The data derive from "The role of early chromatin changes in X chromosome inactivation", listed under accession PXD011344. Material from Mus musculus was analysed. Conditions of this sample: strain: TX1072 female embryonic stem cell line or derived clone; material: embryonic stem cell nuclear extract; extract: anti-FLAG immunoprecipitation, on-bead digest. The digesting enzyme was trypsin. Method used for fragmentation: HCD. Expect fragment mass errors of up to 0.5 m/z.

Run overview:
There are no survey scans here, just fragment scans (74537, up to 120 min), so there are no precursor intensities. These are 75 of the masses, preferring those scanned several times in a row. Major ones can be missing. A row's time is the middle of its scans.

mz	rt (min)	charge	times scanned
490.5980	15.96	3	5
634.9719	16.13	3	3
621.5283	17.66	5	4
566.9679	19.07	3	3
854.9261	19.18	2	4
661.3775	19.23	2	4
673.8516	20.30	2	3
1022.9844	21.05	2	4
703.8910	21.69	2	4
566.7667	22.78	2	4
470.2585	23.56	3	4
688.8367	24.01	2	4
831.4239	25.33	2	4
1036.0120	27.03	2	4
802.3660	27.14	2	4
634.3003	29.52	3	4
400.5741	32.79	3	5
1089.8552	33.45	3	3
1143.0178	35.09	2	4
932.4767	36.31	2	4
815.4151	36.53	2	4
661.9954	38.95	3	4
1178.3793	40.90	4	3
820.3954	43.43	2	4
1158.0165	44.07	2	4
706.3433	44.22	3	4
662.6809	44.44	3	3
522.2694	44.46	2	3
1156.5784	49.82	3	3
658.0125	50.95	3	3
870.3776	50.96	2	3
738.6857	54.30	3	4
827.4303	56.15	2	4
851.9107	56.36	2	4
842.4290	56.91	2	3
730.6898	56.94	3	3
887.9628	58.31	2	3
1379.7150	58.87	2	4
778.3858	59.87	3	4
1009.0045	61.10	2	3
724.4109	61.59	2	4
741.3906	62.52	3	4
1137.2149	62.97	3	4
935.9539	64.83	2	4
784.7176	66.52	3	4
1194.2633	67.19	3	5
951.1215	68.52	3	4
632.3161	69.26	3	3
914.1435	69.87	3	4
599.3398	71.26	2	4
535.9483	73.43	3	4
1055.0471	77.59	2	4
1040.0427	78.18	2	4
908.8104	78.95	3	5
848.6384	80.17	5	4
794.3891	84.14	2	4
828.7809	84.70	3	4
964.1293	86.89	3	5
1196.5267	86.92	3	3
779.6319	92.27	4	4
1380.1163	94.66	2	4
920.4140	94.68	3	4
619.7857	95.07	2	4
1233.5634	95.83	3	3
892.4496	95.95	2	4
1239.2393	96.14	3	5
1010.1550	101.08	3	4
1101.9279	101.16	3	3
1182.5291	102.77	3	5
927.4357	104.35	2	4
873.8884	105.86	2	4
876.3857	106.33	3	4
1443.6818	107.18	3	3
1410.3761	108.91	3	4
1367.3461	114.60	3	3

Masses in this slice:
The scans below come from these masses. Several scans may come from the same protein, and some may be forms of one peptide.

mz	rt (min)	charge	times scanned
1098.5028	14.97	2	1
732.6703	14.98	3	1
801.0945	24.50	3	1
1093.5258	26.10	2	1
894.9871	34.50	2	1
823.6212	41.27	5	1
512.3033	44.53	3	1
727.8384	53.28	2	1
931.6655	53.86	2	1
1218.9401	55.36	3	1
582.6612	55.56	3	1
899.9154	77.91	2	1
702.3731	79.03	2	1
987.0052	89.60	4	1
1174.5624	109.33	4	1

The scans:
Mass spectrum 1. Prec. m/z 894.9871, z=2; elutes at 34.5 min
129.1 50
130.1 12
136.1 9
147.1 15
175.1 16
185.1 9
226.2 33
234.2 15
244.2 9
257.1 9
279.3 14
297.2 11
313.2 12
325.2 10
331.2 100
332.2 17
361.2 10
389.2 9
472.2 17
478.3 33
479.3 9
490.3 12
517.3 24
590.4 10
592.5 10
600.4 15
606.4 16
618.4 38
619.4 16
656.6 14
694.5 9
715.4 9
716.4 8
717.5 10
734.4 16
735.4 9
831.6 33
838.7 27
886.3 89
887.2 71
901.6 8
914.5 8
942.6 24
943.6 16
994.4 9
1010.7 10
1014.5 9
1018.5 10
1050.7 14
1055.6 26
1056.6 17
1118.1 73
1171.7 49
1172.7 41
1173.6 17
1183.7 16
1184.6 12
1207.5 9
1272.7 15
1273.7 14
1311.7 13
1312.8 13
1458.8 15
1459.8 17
Best hit: KPAGYTPQVIQQFPSK (99%)
Peak identities:
y3 331.2
parent-H2O++ 886.3
y1-H2O 129.1
y10 1171.7
y10 13C 1172.7
b6 618.4
b2 226.2
y4 478.3
b10 1055.6
b9 942.6
b5 517.3
b11 1183.7
b9 13C 943.6
b6 13C 619.4
y5 606.4
y6 734.4
y1 147.1
b6-H2O 600.4
y2 234.2
y11 1272.7
b13 1458.8
b3-H2O 279.3
b12++ 656.6
y11 13C 1273.7
b12 13C 1312.8
b12 1311.7
y3-H2O 313.2
b11 13C 1184.6
b3 297.2
a6 590.4
y6-NH3 717.5
b11++ 592.5
Imm-Y 136.1
b7 715.4
y6 13C 735.4
y4 13C 479.3
a9 914.5

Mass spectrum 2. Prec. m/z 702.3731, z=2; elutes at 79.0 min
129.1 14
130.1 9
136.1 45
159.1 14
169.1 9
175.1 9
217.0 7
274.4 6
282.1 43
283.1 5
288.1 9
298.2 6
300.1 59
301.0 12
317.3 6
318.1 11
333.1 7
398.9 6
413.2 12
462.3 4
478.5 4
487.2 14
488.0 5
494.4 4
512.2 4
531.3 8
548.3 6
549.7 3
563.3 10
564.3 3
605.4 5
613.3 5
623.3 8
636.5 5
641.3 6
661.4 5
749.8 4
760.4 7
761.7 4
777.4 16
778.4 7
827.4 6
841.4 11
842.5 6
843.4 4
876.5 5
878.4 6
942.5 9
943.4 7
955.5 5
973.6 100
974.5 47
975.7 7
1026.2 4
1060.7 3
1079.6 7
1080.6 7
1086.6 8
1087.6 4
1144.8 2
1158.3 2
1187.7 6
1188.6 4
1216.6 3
Best hit: DTTLPVTLTEWK (99%)
Peak identities:
y8 973.6
b3-H2O 300.1
y8 13C 974.5
y6 777.4
y1-H2O 129.1
y8++ 487.2
Imm-W 159.1
b4-H2O 413.2
b3 318.1
b8 841.4
y4 563.3
b9 942.5
y9 1086.6
y6 13C 778.4
y2 333.1
b2 217.0
y6-NH3 760.4
y10 1187.7
b8 13C 842.5
y7 876.5
y8-H2O 955.5
y9 13C 1087.6
y3 462.3
y10 13C 1188.6
y4 13C 564.3

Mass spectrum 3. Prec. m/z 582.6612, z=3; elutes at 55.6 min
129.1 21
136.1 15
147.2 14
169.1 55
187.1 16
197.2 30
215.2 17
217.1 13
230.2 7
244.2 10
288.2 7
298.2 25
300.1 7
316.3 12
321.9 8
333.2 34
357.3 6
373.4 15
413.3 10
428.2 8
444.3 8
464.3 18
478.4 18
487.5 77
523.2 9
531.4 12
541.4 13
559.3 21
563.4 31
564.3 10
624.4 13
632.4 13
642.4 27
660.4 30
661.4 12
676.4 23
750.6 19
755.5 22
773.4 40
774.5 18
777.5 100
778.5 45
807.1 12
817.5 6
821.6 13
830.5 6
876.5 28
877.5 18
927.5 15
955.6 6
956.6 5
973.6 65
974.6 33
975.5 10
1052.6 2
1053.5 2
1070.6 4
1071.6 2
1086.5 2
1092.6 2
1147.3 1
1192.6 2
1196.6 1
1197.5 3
Compared with scan 2, the neutral mass is about 342.23 Da heavier. The peaks in common include that scan's y2, y4, y6, y7, y8 and y8++. Moved by the same mass: that scan's b2 to 559.3 (b5 here), b3 to 660.4 (b6 here).
Best hit: ITKDTTLPVTLTEWK (99%)
Peak identities:
y6 777.5
y8++ 487.5
y8 973.6
y6 13C 778.5
b7 773.4
y2 333.2
y8 13C 974.6
y4 563.4
b6 660.4
b2-H2O 197.2
y7 876.5
b6-H2O 642.4
y5 676.4
b7-H2O 755.5
b5 559.3
y1-H2O 129.1
b7 13C 774.5
y8-H2O++ 478.4
y7 13C 877.5
b2 215.2
a2 187.1
y1 147.2
b5-H2O 541.4
a6 632.4
y2-NH3 316.3
b6 13C 661.4
y4 13C 564.3
y3-H2O 444.3
y8-H2O 955.6
b10 1070.6
b10-H2O 1052.6
b10 13C 1071.6

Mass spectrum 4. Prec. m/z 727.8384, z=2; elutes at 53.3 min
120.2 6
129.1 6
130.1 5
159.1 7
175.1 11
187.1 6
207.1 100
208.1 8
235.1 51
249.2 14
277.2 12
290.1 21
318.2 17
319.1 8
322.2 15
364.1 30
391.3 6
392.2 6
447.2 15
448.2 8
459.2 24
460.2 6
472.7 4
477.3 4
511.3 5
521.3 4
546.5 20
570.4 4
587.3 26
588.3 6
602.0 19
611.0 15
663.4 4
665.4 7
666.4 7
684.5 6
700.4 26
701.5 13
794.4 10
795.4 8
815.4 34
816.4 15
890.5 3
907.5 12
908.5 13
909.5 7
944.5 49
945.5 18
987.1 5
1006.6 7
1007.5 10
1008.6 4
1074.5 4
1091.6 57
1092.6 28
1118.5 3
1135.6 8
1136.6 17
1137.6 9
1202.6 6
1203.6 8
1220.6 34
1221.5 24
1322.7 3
Best hit: SFEFEDIQHFR (99%)
Peak identities:
a2 207.1
y8 1091.6
b2 235.1
y7 944.5
y6 815.4
y9 1220.6
b3 364.1
y8 13C 1092.6
y4 587.3
y5 700.4
y3 459.2
y9 13C 1221.5
y8++ 546.5
y9-H2O++ 602.0
y7 13C 945.5
y9++ 611.0
y6 13C 816.4
y2 322.2
y5 13C 701.5
y1 175.1
y9-NH3 1203.6
y9-H2O 1202.6
y10++ 684.5
Imm-F 120.2
y4 13C 588.3
y3 13C 460.2
b4 511.3
y7++ 472.7
y4-NH3 570.4
y8-NH3 1074.5

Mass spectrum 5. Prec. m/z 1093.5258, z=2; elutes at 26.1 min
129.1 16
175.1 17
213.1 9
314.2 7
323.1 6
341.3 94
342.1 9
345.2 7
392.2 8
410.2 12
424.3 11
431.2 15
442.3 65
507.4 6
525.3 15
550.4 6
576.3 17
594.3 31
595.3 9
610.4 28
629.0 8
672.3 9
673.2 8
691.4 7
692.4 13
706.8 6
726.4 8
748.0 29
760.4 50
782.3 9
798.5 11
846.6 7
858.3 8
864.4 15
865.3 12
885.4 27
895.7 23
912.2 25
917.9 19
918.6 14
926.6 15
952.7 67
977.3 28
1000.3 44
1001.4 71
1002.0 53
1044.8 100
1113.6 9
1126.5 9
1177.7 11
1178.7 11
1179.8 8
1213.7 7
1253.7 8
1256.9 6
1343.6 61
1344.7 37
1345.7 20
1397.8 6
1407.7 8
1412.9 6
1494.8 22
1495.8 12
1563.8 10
Best hit: ALPDKS[+79.9663]PPSSAEQSTPAPPTK (99%)
Peak identities:
parent-H3PO4++ 1044.8
y19++ 1001.4
y19-H3PO4++ 952.7
y4 442.3
b6-H3PO4 594.3
y15++ 748.0
y6 610.4
y17++ 895.7
y15 1494.8
y1-H2O 129.1
y9 926.6
b5 525.3
b6 692.4
y15 13C 1495.8
y8 798.5
y4-H2O 424.3
y16-H3PO4 1563.8
y11 1126.5
b6-H3PO4 13C 595.3
b11-H2O 1113.6
y12 1213.7
b7-H3PO4 691.4
y17-H3PO4++ 846.6
y3 345.2
y14 1397.8
b5-H2O 507.4

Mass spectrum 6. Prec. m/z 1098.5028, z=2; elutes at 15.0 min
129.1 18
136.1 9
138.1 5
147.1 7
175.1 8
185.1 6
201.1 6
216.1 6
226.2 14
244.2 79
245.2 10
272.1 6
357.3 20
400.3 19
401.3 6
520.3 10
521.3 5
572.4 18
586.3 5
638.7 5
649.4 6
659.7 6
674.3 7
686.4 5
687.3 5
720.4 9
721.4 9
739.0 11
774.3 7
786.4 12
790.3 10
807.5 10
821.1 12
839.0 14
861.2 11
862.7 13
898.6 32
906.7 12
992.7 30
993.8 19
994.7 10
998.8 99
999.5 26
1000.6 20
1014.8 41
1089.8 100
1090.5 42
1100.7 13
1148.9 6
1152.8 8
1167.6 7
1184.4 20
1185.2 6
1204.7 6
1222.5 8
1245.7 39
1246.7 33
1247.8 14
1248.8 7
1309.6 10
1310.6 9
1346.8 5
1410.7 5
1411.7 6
Best hit: EAPSSKGETSGNESDAEYLPK (99%)
Peak identities:
parent-H2O++ 1089.8
y19++ 998.8
y2 244.2
y3 357.3
a6 572.4
y1-H2O 129.1
y2-H2O 226.2
b17++ 839.0
y17++ 906.7
b8 786.4
b15++ 739.0
y4 520.3
y12 1309.6
y12 13C 1310.6
y6 720.4
Imm-Y 136.1
y11 1222.5
b16++ 774.3
y1 147.1
y11-H2O 1204.7
b2 201.1
y5 649.4
y13 1410.7

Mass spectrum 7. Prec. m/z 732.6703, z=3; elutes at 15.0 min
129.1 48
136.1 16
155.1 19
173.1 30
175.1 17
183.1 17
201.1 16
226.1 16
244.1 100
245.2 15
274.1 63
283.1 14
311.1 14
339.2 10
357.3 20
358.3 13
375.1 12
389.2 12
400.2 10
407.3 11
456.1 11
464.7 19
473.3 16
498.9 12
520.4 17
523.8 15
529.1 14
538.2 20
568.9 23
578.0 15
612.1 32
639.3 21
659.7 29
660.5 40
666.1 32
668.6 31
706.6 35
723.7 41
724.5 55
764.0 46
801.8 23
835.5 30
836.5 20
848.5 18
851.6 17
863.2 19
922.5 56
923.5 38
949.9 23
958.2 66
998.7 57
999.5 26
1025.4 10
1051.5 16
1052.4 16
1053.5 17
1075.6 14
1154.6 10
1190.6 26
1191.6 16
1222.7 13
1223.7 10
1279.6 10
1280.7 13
The same neutral mass as scan 6, in a different charge state and at about the same time. The peaks in common include scan 6's b2, y2, y3, y4, y11 and y19++.
Best hit: EAPSSKGETSGNESDAEYLPK (99%)
Peak identities:
y2 244.1
y19++ 998.7
y8 922.5
y1-H2O 129.1
y8 13C 923.5
y19+++ 666.1
y11++ 612.1
a2 173.1
y7 835.5
y18++ 949.9
b7-H2O 639.3
y7 13C 836.5
y3 357.3
y16++ 863.2
y4 520.4
b2-H2O 183.1
y2-H2O 226.1
b2 201.1
Imm-Y 136.1
y9 1051.5
y11 1222.7
y11 13C 1223.7

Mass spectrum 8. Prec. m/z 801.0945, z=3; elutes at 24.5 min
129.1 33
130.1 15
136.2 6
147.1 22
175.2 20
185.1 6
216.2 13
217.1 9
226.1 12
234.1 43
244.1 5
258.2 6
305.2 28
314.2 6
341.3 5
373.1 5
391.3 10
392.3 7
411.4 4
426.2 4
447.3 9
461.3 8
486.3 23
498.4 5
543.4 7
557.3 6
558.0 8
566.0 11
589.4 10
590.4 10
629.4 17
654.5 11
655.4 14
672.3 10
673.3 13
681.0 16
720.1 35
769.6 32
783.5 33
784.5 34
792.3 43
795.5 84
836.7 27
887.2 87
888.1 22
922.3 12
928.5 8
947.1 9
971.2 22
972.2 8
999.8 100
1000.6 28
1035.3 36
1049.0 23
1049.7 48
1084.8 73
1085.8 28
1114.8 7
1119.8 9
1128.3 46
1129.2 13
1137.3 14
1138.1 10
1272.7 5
Best hit: SESVRSPGSSRTEVLVTPAGVASK (99%)
Peak identities:
b20++ 999.8
b17++ 887.2
parent-H2O+++ 795.5
b22++ 1084.8
y21++ 1049.7
b23++ 1128.3
y2 234.1
y1-H2O 129.1
y3 305.2
b16++ 836.7
b21++ 1049.0
b19++ 971.2
y1 147.1
y7 629.4
b13++ 681.0
y2-H2O 216.2
y19++ 922.3
b11++ 566.0
y5 461.3
b16+++ 558.0
b12+++ 411.4

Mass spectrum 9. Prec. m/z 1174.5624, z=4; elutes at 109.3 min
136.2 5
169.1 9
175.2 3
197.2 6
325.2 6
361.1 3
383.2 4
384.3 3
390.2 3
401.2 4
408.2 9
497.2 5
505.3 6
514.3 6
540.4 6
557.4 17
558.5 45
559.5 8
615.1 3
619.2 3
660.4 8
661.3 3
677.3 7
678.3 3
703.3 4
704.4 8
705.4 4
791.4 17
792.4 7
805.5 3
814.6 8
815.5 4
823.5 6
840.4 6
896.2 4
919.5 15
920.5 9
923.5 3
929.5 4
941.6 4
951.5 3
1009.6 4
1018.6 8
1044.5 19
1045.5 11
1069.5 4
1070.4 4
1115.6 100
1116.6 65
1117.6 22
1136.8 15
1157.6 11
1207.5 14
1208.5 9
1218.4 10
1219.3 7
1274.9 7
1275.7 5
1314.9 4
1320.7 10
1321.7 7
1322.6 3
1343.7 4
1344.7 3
Best hit: NAGSALYYTQSEDNIYEDIIYPAKENPYEDIPVQSFPVWR (99%)
Peak identities:
y9 1115.6
y9 13C 1116.6
y9++ 558.5
y4 557.4
y6 791.4
y19++ 1136.8
y7 919.5
y20++ 1218.4
y7 13C 920.5
b2-NH3 169.1
b15++ 814.6
y5 704.4
b7-NH3 660.4
y8 1018.6
y21++ 1274.9
y6 13C 792.4
b7 677.3
y4-NH3 540.4
b6 514.3
b8 840.4
b8-NH3 823.5
Imm-Y 136.2
b6-NH3 497.2
b10 1069.5
b5 401.2
b5-H2O 383.2
y11 1343.7
y5 13C 705.4
b9 941.6
y1 175.2
b7-NH3 13C 661.3
y11 13C 1344.7
b9-H2O 923.5
y2 361.1
b7 13C 678.3

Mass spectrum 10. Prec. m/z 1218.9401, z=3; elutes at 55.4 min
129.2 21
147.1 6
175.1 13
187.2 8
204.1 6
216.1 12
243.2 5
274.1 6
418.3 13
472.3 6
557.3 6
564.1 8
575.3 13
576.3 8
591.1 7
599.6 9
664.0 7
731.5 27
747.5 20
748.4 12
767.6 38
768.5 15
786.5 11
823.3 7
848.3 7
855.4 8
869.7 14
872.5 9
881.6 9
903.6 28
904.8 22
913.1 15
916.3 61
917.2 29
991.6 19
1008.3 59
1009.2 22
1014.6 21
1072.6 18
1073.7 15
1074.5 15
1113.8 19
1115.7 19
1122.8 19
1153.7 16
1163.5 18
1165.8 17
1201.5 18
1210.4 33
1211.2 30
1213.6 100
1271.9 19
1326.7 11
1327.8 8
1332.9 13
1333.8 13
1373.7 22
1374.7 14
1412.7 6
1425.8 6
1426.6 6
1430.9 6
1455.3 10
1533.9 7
Best hit: SVERLPSVEEAEVSKPSPPASKDEDEDFQAILR (90%)
Peak identities:
y16++ 916.3
y18++ 1008.3
b23++ 1210.4
y6 747.5
y20++ 1115.7
y8 991.6
b23-H2O++ 1201.5
b17++ 913.1
b16++ 869.7
y1 175.1
b25++ 1332.9
y6 13C 748.4
b12 1326.7
b11++ 599.6
b10++ 564.1
b12 13C 1327.8
b2 187.2
b12++ 664.0
b13 1425.8
b13 13C 1426.6
a5 557.3

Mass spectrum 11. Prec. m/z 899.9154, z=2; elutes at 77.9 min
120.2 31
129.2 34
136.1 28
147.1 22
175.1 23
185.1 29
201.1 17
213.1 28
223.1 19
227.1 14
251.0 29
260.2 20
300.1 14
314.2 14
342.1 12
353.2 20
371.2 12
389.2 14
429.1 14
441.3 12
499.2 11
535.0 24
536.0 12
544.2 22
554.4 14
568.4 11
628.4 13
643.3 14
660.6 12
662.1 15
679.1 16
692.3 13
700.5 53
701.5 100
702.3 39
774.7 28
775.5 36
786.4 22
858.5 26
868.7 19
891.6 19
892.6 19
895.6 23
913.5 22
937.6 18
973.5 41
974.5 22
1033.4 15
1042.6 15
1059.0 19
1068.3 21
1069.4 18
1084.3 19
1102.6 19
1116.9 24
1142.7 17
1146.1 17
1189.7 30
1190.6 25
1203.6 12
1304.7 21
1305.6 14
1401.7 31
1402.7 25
Best hit: FCFPDSEDSAPTLELK (99%)
Peak identities:
y13++ 701.5
y6 700.5
y9 973.5
y1-H2O 129.2
y13 1401.7
y11 1189.7
b2 251.0
y8 858.5
y13 13C 1402.7
y11 13C 1190.6
y1 147.1
y9 13C 974.5
y12 1304.7
y2 260.2
y10 1102.6
a2 223.1
y3 389.2
y12 13C 1305.6
y3-H2O 371.2

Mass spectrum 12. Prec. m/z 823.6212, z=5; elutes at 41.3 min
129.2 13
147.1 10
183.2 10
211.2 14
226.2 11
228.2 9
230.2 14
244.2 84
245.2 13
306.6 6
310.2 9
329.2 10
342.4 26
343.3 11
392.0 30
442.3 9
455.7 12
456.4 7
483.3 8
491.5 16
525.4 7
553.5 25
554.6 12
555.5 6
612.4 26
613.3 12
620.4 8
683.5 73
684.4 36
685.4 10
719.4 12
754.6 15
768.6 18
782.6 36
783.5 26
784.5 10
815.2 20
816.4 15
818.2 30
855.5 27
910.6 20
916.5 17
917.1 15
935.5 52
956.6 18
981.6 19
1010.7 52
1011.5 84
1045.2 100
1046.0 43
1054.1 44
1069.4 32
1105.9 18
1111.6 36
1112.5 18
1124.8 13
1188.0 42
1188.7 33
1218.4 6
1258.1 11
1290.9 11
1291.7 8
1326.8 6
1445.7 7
Best hit: RQVVEAVQAPVQER[+0.9840]PEAEEERDSLGPEQTSSQPLVPK (35%) or RQVVEAVQAPVQERPEAEEERDSLGPEQTSSQPLVPK with an M+1 precursor (30%) or RQVVEAVQAPVQERPEAEEER[+0.9840]DSLGPEQTSSQPLVPK (20%) or RQVVEAVQAPVQ[+0.9840]ERPEAEEERDSLGPEQTSSQPLVPK (5%)
Peak identities, taking the likeliest candidate:
y28+++ 1045.2
y2 244.2
b6 683.5
b25+++ 935.5
b32+++ 1188.0
b7 782.6
b6 13C 684.4
y30+++ 1111.6
b7++ 392.0
y8 855.5
b6++ 342.4
b5 612.4
y5 553.5
b8 910.6
b9 981.6
y9 956.6
y7 768.6
b9++ 491.5
a1 or y1-H2O 129.2
b5 13C 613.3
y2-H2O 226.2
y3 343.3
b34+++ 1258.1
y1 147.1
b4 483.3
y4 456.4
b5++ 306.6

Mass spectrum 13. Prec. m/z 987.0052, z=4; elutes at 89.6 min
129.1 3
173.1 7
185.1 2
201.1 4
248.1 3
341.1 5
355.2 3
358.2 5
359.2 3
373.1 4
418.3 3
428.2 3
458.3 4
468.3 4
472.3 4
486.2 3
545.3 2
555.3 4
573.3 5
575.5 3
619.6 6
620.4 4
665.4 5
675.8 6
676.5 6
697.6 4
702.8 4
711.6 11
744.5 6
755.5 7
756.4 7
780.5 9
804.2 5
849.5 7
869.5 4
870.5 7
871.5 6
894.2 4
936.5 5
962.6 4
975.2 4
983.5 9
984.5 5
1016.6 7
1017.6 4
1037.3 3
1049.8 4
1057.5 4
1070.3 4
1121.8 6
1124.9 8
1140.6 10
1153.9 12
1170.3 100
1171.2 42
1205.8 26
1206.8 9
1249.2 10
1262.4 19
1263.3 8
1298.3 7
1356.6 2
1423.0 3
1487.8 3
Best hit: SIDGLSPDKPLNLALAPCNSTGREPDLSVLDSSYGITK with an M+1 precursor (35%)
Peak identities:
y22++ 1170.3
y23++ 1205.8
y24++ 1262.4
y33+++ 1153.9
b14++ 711.6
y22+++ 780.5
y9 983.5
y32+++ 1124.9
y8 870.5
y7 755.5
a2 173.1
y21++ 1121.8
b12++ 619.6
b6 573.3
y9 13C 984.5
b5-H2O 468.3
b2 201.1
b4 373.1
y20++ 1070.3
b6-H2O 555.3
y1-H2O 129.1
b4-H2O 355.2
b5 486.2
y2 248.1
y4 418.3

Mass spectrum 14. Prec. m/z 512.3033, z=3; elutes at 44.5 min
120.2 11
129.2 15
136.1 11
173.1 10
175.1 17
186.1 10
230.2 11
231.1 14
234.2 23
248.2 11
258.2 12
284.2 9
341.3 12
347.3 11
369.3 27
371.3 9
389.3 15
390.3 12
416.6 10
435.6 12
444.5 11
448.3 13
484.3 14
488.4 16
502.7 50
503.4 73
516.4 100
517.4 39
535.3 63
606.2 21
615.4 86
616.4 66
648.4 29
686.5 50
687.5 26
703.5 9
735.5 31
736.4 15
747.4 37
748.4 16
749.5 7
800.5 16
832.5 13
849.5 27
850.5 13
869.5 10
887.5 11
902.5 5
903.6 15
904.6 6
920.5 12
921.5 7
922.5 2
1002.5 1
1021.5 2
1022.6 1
Best hit: RVIFVANSLSTLSK (99%)
Peak identities:
b4 516.4
b5 615.4
y5 535.3
b6 686.5
b4 13C 517.4
y7 735.5
y6 648.4
b3 369.3
y8 849.5
b6 13C 687.5
y2 234.2
b7 800.5
a4 488.4
y7 13C 736.4
y9-NH3 903.6
a1 or y1-H2O 129.2
y4 448.3
y8 13C 850.5
y8-NH3 832.5
a3 341.3
y9 920.5
b8++ 444.5
Imm-F 120.2
b8 887.5
y3 347.3
b8-H2O 869.5
y9 13C 921.5
y9-NH3 13C 904.6
y9-H2O 902.5

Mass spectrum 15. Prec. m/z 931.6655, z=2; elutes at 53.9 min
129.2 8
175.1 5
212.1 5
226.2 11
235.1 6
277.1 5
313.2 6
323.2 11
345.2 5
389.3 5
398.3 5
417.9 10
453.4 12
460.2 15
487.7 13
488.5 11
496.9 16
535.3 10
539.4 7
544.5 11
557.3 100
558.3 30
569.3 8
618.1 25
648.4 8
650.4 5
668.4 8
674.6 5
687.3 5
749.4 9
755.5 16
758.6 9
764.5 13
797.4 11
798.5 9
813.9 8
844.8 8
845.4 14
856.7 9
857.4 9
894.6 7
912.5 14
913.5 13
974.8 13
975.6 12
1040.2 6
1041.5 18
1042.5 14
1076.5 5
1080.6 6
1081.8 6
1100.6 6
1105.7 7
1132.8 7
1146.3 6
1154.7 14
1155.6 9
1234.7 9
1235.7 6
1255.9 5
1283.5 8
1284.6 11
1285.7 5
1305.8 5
Best hit: no reliable match

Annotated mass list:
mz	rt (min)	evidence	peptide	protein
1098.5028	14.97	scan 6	EAPSSKGETSGNESDAEYLPK	Dennd2c
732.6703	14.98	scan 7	EAPSSKGETSGNESDAEYLPK	Dennd2c
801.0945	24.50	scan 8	SESVRSPGSSRTEVLVTPAGVASK	Lad1
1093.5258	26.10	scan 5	ALPDKS[+79.9663]PPSSAEQSTPAPPTK	Lad1
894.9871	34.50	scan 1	KPAGYTPQVIQQFPSK	Dennd2c
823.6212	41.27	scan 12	RQVVEAVQAPVQER[+0.9840]PEAEEERDSLGPEQTSSQPLVPK (modification uncertain)	Lad1
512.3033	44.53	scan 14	RVIFVANSLSTLSK	Dennd2c
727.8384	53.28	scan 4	SFEFEDIQHFR	Dennd2c
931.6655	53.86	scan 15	unassigned	-
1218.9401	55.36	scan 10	SVERLPSVEEAEVSKPSPPASKDEDEDFQAILR	Lad1
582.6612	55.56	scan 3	ITKDTTLPVTLTEWK	Dennd2c
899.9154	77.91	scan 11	FCFPDSEDSAPTLELK	Dennd2c
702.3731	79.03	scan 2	DTTLPVTLTEWK	Dennd2c
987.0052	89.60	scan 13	SIDGLSPDKPLNLALAPCNSTGREPDLSVLDSSYGITK with an M+1 precursor (only a guess)	Dennd2c, if the peptide is right
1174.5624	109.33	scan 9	NAGSALYYTQSEDNIYEDIIYPAKENPYEDIPVQSFPVWR	Dennd2c

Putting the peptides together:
- Scans 1, 2, 3, 4, 6, 7, 9, 11 and 14: 8 peptides of DENN domain-containing protein 2C (Dennd2c, Q6P9P8). These scans cover residues 261-271, 283-322, 366-380, 424-444, 490-505, 526-541 and 679-692 of its 914 residues. Scan 13 may belong here too.
- Scans 5, 8, 10 and 12: 4 peptides of Ladinin-1 (Lad1, P57016). These scans cover residues 56-88, 97-133, 323-343 and 429-452 of its 528 residues.